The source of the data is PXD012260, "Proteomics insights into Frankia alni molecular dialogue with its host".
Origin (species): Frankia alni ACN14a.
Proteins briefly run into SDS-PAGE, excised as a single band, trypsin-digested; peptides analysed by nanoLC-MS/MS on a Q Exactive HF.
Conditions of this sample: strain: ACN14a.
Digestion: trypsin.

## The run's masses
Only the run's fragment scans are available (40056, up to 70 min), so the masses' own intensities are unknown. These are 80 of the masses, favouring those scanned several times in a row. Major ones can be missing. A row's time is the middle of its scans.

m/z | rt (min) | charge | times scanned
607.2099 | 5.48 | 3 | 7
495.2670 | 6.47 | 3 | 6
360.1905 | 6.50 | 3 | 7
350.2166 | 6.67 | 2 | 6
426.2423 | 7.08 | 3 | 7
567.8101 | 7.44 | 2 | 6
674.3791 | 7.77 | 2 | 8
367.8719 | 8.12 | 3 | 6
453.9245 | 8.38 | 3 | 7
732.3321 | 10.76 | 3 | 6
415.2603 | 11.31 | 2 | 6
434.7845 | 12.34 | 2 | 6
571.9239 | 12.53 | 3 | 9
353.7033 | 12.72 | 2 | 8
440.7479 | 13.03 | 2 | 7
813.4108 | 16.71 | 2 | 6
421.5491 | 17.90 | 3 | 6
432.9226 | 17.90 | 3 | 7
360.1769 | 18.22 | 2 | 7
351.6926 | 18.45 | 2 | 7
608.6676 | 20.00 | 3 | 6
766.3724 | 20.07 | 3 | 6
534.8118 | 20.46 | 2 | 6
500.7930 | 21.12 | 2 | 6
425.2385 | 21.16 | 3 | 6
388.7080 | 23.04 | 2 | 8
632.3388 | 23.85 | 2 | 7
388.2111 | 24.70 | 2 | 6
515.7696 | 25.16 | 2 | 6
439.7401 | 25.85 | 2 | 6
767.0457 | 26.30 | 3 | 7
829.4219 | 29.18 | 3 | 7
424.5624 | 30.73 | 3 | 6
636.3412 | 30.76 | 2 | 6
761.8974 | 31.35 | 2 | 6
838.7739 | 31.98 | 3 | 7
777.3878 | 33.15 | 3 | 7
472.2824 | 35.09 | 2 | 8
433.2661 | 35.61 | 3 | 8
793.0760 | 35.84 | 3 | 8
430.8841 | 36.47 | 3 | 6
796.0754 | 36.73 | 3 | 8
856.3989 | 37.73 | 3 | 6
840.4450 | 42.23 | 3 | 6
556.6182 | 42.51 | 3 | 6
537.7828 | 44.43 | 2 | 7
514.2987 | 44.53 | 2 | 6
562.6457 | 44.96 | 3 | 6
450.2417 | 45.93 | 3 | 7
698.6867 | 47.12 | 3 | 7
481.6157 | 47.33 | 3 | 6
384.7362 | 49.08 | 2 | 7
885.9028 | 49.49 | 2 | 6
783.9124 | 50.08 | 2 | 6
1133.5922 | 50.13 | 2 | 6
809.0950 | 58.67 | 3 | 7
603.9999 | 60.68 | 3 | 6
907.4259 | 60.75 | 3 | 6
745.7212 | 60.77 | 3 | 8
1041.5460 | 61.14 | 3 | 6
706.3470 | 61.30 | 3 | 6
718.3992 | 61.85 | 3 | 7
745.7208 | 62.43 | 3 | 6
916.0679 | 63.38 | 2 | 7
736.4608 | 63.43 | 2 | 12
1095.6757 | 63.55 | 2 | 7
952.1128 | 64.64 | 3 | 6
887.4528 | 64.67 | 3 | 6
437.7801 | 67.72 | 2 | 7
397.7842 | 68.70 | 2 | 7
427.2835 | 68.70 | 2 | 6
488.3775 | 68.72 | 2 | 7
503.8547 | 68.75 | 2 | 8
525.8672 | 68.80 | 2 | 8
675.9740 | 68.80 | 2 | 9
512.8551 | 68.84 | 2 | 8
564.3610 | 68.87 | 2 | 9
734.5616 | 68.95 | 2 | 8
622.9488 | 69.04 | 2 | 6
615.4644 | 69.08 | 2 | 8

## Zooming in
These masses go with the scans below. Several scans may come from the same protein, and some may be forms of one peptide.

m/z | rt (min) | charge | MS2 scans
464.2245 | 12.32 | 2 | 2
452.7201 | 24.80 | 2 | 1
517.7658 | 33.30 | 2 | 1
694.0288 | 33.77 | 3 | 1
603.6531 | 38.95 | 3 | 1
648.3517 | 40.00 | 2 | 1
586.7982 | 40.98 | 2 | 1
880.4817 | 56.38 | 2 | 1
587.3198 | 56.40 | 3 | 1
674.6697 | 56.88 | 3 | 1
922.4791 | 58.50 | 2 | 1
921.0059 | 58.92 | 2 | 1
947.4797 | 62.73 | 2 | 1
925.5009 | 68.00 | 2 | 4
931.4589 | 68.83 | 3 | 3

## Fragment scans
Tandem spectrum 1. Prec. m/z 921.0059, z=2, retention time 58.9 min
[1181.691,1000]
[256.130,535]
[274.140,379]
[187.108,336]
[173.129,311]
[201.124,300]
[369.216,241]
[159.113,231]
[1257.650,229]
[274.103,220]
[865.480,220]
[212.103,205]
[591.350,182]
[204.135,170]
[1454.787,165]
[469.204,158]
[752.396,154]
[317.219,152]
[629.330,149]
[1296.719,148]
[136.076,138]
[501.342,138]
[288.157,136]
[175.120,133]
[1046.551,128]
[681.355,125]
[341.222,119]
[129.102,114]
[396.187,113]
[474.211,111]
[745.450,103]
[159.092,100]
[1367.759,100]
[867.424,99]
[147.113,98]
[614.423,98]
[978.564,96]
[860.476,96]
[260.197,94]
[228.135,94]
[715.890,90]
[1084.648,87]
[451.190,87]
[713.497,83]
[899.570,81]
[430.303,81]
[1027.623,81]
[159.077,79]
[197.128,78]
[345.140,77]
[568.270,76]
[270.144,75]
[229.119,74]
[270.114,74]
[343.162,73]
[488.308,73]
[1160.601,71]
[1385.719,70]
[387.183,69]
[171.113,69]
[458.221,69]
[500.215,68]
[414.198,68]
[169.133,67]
First choice: SVSISADPGGAADVLALLGK, firm, 99%
Peak identities:
y1: 147.11
y2: 204.14
y3: 317.22
y4: 430.30
y5: 501.34
y6: 614.42
y7: 713.50
y11: 1027.62
y12: 1084.65
y13: 1181.69
y13 2+: 591.35
y14: 1296.72
y15: 1367.76
y16: 1454.79
b2: 187.11
b3: 274.14
y1-H2O: 129.10
b3-H2O: 256.13
b4-H2O: 369.22
a2: 159.11
internal-SA: 159.08
internal-LG: 171.11
internal-SI-CO: 173.13
internal-SI: 201.12
internal-PGG: 212.10
internal-SIS-H2O: 270.14
internal-SAD: 274.10
internal-SIS: 288.16
internal-PGGAAD: 469.20

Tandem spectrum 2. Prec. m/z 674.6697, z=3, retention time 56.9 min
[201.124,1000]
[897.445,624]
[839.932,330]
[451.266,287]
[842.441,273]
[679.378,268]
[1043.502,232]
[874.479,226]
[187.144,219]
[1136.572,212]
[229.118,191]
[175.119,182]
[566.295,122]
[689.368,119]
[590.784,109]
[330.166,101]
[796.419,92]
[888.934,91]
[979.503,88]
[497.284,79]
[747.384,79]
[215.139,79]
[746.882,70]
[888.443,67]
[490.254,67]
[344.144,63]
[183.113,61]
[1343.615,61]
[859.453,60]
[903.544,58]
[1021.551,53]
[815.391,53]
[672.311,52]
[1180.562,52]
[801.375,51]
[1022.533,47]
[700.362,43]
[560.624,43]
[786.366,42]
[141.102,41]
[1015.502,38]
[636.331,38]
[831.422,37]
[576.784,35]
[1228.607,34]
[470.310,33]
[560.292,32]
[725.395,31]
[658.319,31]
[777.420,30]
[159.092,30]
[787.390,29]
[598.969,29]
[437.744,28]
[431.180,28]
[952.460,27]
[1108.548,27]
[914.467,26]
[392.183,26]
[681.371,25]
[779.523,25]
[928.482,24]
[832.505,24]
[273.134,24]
First choice: DLDSVDRIEHYLDYLR, firm, 99%
Peak identities:
y1: 175.12
y3: 451.27
y4: 566.30
y5: 679.38
y6: 842.44
y7: 979.50
y7 2+: 490.25
y8: 1108.55
y10 2+: 689.37
y11 2+: 746.88
y12 2+: 796.42
y13 2+: 839.93
y13 3+: 560.29
y14 2+: 897.45
y15 3+: 636.33
b2: 229.12
b3: 344.14
b4: 431.18
b7: 801.38
b8: 914.47
b9: 1043.50
b10: 1180.56
b10 2+: 590.78
b11: 1343.62
b11 2+: 672.31
b13 2+: 786.37
y13-NH3 2+: 831.42
y14-H2O 2+: 888.44
y14-NH3 2+: 888.93
b7-H2O 2+: 392.18
a2: 201.12
a9: 1015.50
y13 3+ iso1: 560.62
y11 2+ iso1: 747.38

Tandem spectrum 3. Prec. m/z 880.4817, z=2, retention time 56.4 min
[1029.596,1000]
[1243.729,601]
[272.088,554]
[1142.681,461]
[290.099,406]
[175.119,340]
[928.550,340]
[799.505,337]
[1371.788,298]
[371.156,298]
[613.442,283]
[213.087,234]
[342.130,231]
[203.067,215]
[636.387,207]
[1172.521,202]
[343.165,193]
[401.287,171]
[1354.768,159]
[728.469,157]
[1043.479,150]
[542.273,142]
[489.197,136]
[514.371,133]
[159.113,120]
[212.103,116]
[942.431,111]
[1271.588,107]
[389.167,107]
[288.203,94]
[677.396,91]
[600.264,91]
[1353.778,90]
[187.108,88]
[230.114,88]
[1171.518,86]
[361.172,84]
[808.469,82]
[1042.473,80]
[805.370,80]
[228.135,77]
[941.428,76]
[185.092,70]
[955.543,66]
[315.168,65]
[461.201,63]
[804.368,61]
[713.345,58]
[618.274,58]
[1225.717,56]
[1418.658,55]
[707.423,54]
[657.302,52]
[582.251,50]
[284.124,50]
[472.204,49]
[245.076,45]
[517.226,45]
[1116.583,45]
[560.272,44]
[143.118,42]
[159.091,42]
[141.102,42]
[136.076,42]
First choice: SDSVQTLTEADVILLR, good, 90%
Peak identities:
y1: 175.12
y2: 288.20
y3: 401.29
y4: 514.37
y5: 613.44
y6: 728.47
y7: 799.51
y8: 928.55
y9: 1029.60
y10: 1142.68
y11: 1243.73
y12: 1371.79
b2: 203.07
b3: 290.10
b4: 389.17
b5: 517.23
b6: 618.27
y11-H2O: 1225.72
y12-H2O: 1353.78
y12-NH3: 1354.77
y12-H2O 2+: 677.40
b3-H2O: 272.09
b4-H2O: 371.16
b6-H2O: 600.26
b7-H2O: 713.35
a4: 361.17
internal-SV-CO: 159.11
internal-SV: 187.11
internal-QT-H2O: 212.10
internal-VQ: 228.14
internal-QT: 230.11
internal-SVQ: 315.17

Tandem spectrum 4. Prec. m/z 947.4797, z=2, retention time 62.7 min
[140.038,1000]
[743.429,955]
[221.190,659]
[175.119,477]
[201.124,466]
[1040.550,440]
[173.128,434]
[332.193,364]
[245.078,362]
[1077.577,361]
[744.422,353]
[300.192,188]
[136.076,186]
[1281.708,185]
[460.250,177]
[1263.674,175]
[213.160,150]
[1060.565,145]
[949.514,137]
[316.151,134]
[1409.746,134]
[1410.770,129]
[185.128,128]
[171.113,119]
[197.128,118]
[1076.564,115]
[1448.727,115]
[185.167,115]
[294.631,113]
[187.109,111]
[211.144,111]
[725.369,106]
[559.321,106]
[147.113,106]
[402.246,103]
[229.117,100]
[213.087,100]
First choice: unassigned

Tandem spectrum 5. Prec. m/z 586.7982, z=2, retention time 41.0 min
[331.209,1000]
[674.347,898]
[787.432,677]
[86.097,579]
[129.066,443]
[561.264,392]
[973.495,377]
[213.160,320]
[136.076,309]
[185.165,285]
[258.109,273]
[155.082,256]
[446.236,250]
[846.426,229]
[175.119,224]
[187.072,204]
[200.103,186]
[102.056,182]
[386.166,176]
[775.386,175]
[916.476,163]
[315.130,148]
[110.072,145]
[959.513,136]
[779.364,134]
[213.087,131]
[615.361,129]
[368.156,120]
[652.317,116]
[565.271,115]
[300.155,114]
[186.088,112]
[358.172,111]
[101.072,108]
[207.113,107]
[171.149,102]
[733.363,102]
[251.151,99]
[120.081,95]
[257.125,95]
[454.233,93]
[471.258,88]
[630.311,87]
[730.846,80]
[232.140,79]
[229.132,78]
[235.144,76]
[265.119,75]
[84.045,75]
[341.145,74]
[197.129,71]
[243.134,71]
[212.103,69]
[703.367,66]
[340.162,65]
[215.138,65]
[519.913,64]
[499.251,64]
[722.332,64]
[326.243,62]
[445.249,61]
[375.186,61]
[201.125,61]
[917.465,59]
First choice: AGAGEILDDVRG, firm, 99%
Peak identities:
y2: 232.14
y3: 331.21
y4: 446.24
y5: 561.26
y6: 674.35
y7: 787.43
y8: 916.48
y9: 973.50
b2: 129.07
b3: 200.10
b4: 257.13
b5: 386.17
b6: 499.25
b5-H2O: 368.16
a2: 101.07
a5: 358.17
a6: 471.26
internal-GAG: 186.09
internal-GE: 187.07
internal-EI-CO: 215.14
internal-EI: 243.13
internal-AGE: 258.11
internal-GEI: 300.16
internal-GAGE: 315.13
imm. E-H2O: 84.05
imm. L/I: 86.10
imm. E: 102.06

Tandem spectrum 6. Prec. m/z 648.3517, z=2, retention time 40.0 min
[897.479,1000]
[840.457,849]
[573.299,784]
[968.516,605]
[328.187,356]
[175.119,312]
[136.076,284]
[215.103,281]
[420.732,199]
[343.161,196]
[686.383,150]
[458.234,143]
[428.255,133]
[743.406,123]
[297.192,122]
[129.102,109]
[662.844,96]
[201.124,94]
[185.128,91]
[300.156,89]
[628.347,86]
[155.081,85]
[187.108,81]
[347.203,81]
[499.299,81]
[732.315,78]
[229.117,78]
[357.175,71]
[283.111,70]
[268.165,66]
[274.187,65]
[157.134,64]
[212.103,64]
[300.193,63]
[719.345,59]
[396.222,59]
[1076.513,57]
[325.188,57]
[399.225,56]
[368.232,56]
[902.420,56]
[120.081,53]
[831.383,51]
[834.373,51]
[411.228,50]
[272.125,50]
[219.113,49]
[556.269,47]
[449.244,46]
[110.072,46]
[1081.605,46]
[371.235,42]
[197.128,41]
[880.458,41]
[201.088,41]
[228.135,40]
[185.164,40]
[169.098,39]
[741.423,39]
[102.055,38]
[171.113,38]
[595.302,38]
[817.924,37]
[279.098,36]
First choice: VDIAGPGLPETAR, firm, 99%
Peak identities:
y1: 175.12
y3: 347.20
y5: 573.30
y6: 686.38
y7: 743.41
y8: 840.46
y8 2+: 420.73
y9: 897.48
y9 2+: 449.24
y10: 968.52
y11: 1081.61
b2: 215.10
b3: 328.19
b4: 399.23
y4-H2O: 458.23
y5-NH3: 556.27
y9-NH3: 880.46
a2: 187.11
a3: 300.19
internal-GP: 155.08
internal-IA-CO: 157.13
internal-GL: 171.11
internal-IA: 185.13
internal-DI-CO: 201.12
internal-GPG: 212.10
internal-DI: 229.12
internal-PGL: 268.17
internal-DIA: 300.16
internal-GPGL: 325.19
internal-DIAG: 357.18
imm. E: 102.06
Probable co-eluting peptide: RSETEEVAEATLEAGPVR (3+), giving y2 274.19, y5 499.30, b6 732.32, y7 741.42, b7 831.38, b8 902.42

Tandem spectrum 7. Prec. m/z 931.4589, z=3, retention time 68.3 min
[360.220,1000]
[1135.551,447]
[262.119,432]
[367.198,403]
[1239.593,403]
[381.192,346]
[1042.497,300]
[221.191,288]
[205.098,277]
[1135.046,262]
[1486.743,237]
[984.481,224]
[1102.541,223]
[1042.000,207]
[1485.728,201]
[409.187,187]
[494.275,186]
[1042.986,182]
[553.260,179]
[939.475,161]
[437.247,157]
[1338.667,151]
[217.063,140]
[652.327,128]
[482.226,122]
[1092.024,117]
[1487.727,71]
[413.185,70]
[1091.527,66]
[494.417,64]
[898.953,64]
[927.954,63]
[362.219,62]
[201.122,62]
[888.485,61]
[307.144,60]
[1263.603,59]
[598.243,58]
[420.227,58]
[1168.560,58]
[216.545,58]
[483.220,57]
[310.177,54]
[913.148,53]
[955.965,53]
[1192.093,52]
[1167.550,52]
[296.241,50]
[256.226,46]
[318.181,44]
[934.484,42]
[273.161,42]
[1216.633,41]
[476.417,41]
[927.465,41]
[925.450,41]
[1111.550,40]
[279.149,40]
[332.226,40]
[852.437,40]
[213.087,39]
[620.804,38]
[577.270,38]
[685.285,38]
First choice: none found

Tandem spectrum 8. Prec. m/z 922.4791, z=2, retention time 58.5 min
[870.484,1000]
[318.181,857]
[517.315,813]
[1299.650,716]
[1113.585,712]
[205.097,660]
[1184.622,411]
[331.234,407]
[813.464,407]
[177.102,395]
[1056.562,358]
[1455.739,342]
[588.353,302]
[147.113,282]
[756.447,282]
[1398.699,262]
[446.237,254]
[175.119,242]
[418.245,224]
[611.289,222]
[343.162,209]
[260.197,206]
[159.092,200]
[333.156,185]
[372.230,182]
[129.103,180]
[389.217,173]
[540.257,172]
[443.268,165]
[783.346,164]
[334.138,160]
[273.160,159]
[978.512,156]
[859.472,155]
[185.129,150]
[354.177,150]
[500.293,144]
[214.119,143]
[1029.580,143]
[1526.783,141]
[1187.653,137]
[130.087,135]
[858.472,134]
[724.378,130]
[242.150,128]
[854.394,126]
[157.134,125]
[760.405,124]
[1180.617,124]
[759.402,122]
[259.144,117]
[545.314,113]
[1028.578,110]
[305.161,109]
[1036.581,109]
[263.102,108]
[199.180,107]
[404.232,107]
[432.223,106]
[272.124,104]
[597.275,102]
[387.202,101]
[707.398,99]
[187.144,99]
First choice: GFLAGVDAGWGGPAAWAIK, firm, 99%
Peak identities:
y1: 147.11
y2: 260.20
y3: 331.23
y4: 517.32
y5: 588.35
y7: 756.45
y8: 813.46
y9: 870.48
y10: 1056.56
y11: 1113.59
y12: 1184.62
y13: 1299.65
y15: 1455.74
y16: 1526.78
b2: 205.10
b3: 318.18
b4: 389.22
b5: 446.24
b6: 545.31
y1-H2O: 129.10
y1-NH3: 130.09
y4-NH3: 500.29
a2: 177.10
a5: 418.25
internal-LA-CO: 157.13
internal-LA: 185.13
internal-LAG: 242.15
internal-GVD: 272.12
internal-AGVD: 343.16
imm. W: 159.09

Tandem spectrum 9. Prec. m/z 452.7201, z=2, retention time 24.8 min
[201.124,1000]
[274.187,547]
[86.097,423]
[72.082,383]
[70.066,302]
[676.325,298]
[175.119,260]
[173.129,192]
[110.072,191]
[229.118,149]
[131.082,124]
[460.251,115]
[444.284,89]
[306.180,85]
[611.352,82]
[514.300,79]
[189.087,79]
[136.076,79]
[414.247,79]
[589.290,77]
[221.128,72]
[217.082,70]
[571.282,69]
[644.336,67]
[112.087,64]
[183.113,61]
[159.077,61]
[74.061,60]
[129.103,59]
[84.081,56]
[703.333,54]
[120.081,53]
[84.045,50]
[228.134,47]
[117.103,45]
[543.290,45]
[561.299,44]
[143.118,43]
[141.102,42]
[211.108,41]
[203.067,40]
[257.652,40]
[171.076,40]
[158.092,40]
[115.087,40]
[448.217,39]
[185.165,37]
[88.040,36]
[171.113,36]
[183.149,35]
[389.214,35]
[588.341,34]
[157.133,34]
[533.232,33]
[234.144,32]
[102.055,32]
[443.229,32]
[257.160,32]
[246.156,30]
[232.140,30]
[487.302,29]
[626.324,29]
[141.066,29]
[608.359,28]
First choice: DLSEADVR, firm, 99%
Peak identities:
y1: 175.12
y2: 274.19
y3: 389.21
y4: 460.25
y5: 589.29
y6: 676.33
b2: 229.12
y1-NH3: 158.09
y2-NH3: 257.16
y4-NH3: 443.23
y5-H2O: 571.28
b2-H2O: 211.11
a1: 88.04
a2: 201.12
internal-SE-CO: 189.09
internal-SE: 217.08
imm. V: 72.08
imm. E-H2O: 84.05
imm. L/I: 86.10
imm. E: 102.06
imm. R-NH3: 112.09

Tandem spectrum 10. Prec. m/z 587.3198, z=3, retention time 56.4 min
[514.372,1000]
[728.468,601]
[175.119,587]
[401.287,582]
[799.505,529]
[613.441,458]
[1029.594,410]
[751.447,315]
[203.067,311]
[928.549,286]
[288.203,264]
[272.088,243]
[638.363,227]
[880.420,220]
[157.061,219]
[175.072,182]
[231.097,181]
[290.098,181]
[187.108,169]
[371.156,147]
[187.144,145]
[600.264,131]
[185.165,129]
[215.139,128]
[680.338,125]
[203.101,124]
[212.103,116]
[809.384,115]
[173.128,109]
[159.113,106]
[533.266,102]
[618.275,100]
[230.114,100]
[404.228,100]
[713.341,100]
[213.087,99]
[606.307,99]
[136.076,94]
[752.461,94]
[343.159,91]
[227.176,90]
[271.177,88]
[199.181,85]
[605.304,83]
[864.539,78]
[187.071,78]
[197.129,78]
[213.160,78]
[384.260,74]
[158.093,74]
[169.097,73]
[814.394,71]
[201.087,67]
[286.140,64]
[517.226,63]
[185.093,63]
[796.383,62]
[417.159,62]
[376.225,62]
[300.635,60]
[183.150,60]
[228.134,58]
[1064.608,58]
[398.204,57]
Same neutral mass as scan 3, at another charge and at about the same time. Recurring here: scan 3's y2, y3, y4, y5, y6, y7, y8 and y9.
First choice: SDSVQTLTEADVILLR, firm, 99%
Peak identities:
y1: 175.12
y2: 288.20
y3: 401.29
y4: 514.37
y5: 613.44
y6: 728.47
y7: 799.51
y8: 928.55
y9: 1029.59
b2: 203.07
b3: 290.10
b5: 517.23
b6: 618.28
y1-NH3: 158.09
y2-NH3: 271.18
y3-NH3: 384.26
b3-H2O: 272.09
b4-H2O: 371.16
b6-H2O: 600.26
b7-H2O: 713.34
b8-H2O: 814.39
a2: 175.07
internal-SV-CO: 159.11
internal-SV-H2O: 169.10
internal-VI-CO: 185.17
internal-AD: 187.07
internal-SV: 187.11
internal-TL-CO: 187.14
internal-TL-H2O: 197.13
internal-IL-CO: 199.18
internal-EA: 201.09
internal-TE-CO: 203.10
internal-QT-H2O: 212.10
internal-TE-H2O: 213.09
internal-VI: 213.16
internal-TL: 215.14
internal-IL: 227.18
internal-VQ: 228.13
internal-QT: 230.11
internal-TE: 231.10
internal-ADV: 286.14
internal-TEAD: 417.16

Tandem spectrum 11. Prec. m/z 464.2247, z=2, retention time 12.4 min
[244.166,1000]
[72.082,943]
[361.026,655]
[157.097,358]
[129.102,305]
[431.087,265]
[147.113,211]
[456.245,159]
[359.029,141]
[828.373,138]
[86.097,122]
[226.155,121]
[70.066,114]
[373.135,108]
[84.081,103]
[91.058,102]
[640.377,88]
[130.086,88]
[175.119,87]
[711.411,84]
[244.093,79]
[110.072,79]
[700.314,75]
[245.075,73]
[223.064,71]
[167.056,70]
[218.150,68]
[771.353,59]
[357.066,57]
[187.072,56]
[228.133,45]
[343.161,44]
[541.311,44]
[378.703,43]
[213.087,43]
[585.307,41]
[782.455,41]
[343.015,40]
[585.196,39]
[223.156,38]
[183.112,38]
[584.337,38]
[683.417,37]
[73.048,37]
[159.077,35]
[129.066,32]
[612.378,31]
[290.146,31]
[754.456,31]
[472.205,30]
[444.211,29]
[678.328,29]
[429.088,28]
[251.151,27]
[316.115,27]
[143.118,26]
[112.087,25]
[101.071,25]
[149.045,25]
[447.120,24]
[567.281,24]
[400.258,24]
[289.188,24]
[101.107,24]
First choice: VGADEPDPK, firm, 99%
Peak identities:
y1: 147.11
y2: 244.17
y4: 456.25
y6: 700.31
y7: 771.35
y8: 828.37
b2: 157.10
b3: 228.13
b4: 343.16
b5: 472.21
y1-NH3: 130.09
y2-H2O: 226.16
y5-H2O: 567.28
a2: 129.10
a5: 444.21
internal-GA-CO: 101.07
internal-GA: 129.07
internal-AD-CO: 159.08
internal-AD: 187.07
internal-PD: 213.09
internal-GAD: 244.09
internal-DE: 245.08
internal-ADE: 316.12
internal-GADE: 373.14
imm. P: 70.07
imm. V: 72.08
imm. K-NH3: 84.08
imm. K: 101.11
Probable co-eluting peptide: AREIAVAAK (2+), giving y2 218.15, y3 289.19, b5 541.31, b6 640.38, b7 711.41, b8 782.46

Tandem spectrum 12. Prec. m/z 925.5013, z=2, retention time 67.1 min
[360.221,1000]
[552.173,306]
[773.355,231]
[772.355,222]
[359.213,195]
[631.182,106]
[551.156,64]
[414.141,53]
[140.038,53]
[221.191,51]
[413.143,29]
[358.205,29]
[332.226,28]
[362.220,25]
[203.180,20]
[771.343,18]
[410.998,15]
First choice: not identified

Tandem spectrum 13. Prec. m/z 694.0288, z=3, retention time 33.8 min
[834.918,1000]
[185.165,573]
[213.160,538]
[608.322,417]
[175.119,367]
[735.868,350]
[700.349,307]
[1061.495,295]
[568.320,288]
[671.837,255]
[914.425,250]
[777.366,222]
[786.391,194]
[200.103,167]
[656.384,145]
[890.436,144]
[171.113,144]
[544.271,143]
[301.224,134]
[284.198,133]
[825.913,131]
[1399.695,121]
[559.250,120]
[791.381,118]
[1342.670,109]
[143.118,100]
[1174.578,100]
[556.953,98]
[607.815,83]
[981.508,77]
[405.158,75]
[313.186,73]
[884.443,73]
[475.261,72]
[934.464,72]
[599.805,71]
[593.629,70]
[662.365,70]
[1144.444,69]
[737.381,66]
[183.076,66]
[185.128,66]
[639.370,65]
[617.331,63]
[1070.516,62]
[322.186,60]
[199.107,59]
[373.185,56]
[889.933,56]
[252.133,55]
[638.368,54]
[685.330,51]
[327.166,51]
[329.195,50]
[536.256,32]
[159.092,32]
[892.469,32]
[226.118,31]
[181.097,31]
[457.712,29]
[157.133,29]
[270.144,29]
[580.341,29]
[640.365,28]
First choice: VLAQPTAGPALFHC(cam)AAGKDR, firm, 99%
Peak identities:
y1: 175.12
y4: 475.26
y6: 617.33
y7: 777.37
y8: 914.43
y8 2+: 457.71
y9: 1061.50
y10: 1174.58
y12: 1342.67
y12 2+: 671.84
y13: 1399.70
y13 2+: 700.35
y14 2+: 735.87
y15 2+: 786.39
y16 2+: 834.92
y18 2+: 934.46
b2: 213.16
b3: 284.20
y16-H2O 2+: 825.91
y17-H2O 2+: 889.93
y17-NH3 2+: 890.44
a2: 185.17
internal-LA-CO: 157.13
internal-PT-CO: 171.11
internal-PT-H2O: 181.10
internal-LA: 185.13
internal-PT: 199.11
internal-AQ: 200.10
internal-QP: 226.12
internal-PTA-H2O: 252.13
internal-PTA: 270.14
internal-LAQ: 313.19
internal-QPT: 327.17

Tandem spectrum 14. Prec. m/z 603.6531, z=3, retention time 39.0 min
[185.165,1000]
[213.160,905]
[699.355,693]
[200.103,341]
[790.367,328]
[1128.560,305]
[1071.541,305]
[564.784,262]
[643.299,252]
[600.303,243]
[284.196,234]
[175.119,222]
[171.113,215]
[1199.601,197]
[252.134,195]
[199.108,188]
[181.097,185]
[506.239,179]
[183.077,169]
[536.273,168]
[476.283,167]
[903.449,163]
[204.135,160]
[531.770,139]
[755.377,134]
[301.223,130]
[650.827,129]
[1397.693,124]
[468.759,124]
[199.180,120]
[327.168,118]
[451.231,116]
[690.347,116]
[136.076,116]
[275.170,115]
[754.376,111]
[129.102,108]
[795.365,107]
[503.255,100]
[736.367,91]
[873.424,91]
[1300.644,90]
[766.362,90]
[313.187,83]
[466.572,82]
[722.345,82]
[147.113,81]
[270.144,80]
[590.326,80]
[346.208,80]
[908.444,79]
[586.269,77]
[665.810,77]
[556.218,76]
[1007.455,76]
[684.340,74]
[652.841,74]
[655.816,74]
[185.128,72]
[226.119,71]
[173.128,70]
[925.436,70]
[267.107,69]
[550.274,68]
Against scan 13, this peptide measures about 271.13 Da lighter. The peaks in common include scan 13's b2 and b3. Shifted by that mass: that scan's y4 to 204.14 (y2 here), y6 to 346.21 (y4 here), y7 to 506.24 (y5 here), y8 to 643.30 (y6 here), y9 to 790.37 (y7 here).
First choice: VLAQPTAGPALFHC(cam)AAGK, firm, 99%
Peak identities:
y1: 147.11
y2: 204.14
y3: 275.17
y4: 346.21
y5: 506.24
y6: 643.30
y7: 790.37
y8: 903.45
y10: 1071.54
y10 2+: 536.27
y11: 1128.56
y11 2+: 564.78
y12: 1199.60
y12 2+: 600.30
y13: 1300.64
y13 2+: 650.83
y14: 1397.69
y14 2+: 699.36
b2: 213.16
b3: 284.20
y1-H2O: 129.10
y14-H2O 2+: 690.35
y15-H2O 2+: 754.38
a2: 185.17
internal-PT-CO: 171.11
internal-PT-H2O: 181.10
internal-LA: 185.13
internal-PT: 199.11
internal-AQ: 200.10
internal-QP: 226.12
internal-PTA-H2O: 252.13
internal-PTA: 270.14
internal-LAQ: 313.19
internal-QPT: 327.17

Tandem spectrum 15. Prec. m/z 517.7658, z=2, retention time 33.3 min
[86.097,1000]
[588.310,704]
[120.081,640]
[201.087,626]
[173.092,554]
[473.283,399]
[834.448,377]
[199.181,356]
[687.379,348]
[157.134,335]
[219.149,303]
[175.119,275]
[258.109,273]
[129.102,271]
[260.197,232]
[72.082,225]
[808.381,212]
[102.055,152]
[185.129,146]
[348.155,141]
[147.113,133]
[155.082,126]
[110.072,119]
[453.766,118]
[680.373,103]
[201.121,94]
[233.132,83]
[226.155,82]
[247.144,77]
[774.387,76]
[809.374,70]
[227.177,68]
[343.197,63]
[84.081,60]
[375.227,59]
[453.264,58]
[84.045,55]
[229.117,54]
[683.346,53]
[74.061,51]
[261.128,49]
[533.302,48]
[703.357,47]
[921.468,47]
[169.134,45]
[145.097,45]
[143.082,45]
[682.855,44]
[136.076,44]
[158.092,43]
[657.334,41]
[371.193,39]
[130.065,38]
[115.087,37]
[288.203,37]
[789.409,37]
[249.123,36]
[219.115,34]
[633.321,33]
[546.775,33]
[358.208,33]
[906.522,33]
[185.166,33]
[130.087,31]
First choice: AEFVDGQLR, firm, 99%
Peak identities:
y1: 175.12
y2: 288.20
y4: 473.28
y5: 588.31
y6: 687.38
y7: 834.45
b2: 201.09
b3: 348.16
y1-NH3: 158.09
a2: 173.09
internal-FV-CO: 219.15
internal-FV: 247.14
imm. V: 72.08
imm. E-H2O: 84.05
imm. L/I: 86.10
imm. E: 102.06
imm. F: 120.08

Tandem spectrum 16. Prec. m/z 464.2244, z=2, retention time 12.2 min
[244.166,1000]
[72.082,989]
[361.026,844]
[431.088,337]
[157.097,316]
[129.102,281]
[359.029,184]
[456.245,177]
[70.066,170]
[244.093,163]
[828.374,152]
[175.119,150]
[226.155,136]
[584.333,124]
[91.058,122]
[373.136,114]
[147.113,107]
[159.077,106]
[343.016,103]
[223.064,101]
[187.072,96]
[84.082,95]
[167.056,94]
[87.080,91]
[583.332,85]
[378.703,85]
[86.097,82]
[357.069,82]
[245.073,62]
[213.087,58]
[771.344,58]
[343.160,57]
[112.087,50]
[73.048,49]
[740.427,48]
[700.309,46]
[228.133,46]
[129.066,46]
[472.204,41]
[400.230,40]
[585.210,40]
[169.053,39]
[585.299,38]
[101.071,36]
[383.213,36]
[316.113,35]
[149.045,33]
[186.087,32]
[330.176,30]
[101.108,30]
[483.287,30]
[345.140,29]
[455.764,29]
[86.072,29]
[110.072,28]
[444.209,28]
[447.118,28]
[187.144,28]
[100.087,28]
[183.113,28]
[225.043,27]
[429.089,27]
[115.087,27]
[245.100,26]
Same precursor as scan 11 and at about the same time. Recurring here: that scan's b4, b5, y1, y2, y4, y6, y7 and y8.
First choice: VGADEPDPK, firm, 99%
Peak identities:
y1: 147.11
y2: 244.17
y4: 456.25
y6: 700.31
y7: 771.34
y8: 828.37
b2: 157.10
b3: 228.13
b4: 343.16
b5: 472.20
y2-H2O: 226.16
a2: 129.10
internal-GA-CO: 101.07
internal-GA: 129.07
internal-PD: 213.09
internal-ADE: 316.11
internal-GADE: 373.14
imm. P: 70.07
imm. V: 72.08
imm. K-NH3: 84.08
imm. K: 101.11
Probable co-eluting peptide: DAGVTVAHR (2+), giving y1 175.12, b2 187.07, b3 244.09, y3 383.21, b5 444.21, y5 583.33

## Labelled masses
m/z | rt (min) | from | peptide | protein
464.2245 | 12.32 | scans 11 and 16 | VGADEPDPK | tRNA adenosine deaminase-associated protein (Q0RSZ3)
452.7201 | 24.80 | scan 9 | DLSEADVR | RAMA domain-containing protein (Q0RU07)
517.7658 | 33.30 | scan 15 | AEFVDGQLR | RAMA domain-containing protein (Q0RU07)
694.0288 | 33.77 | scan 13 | VLAQPTAGPALFHC(cam)AAGKDR | Tyrosine specific protein phosphatases domain-containing protein (Q0RE18)
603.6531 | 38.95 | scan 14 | VLAQPTAGPALFHC(cam)AAGK | Tyrosine specific protein phosphatases domain-containing protein (Q0RE18)
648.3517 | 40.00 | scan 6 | VDIAGPGLPETAR | RAMA domain-containing protein (Q0RU07)
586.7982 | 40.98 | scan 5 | AGAGEILDDVRG | tRNA adenosine deaminase-associated protein (Q0RSZ3)
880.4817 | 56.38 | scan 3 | SDSVQTLTEADVILLR | Tyrosine specific protein phosphatases domain-containing protein (Q0RE18)
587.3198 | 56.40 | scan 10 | SDSVQTLTEADVILLR | Tyrosine specific protein phosphatases domain-containing protein (Q0RE18)
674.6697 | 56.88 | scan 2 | DLDSVDRIEHYLDYLR | Tyrosine specific protein phosphatases domain-containing protein (Q0RE18)
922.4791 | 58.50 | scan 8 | GFLAGVDAGWGGPAAWAIK | Tyrosine specific protein phosphatases domain-containing protein (Q0RE18)
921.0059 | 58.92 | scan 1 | SVSISADPGGAADVLALLGK | RAMA domain-containing protein (Q0RU07)
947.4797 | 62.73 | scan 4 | no label | -
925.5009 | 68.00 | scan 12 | no label | -
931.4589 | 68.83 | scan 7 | no label | -

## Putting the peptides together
- Scans 1, 6, 9 and 15: 4 peptides of RAMA domain-containing protein (FRAAL0261, Q0RU07). These scans cover residues 160-179, 193-201, 227-234 and 367-379 of its 417 residues.
- Scans 2, 3, 8, 10, 13 and 14: 5 peptides of Tyrosine specific protein phosphatases domain-containing protein (FRAAL5664, Q0RE18). These scans cover residues 35-50, 106-121, 133-152 and 216-234 of its 251 residues.
- Scans 5, 11 and 16: 2 peptides of tRNA adenosine deaminase-associated protein (FRAAL0636, Q0RSZ3). These scans cover residues 59-67 and 153-164 of its 164 residues.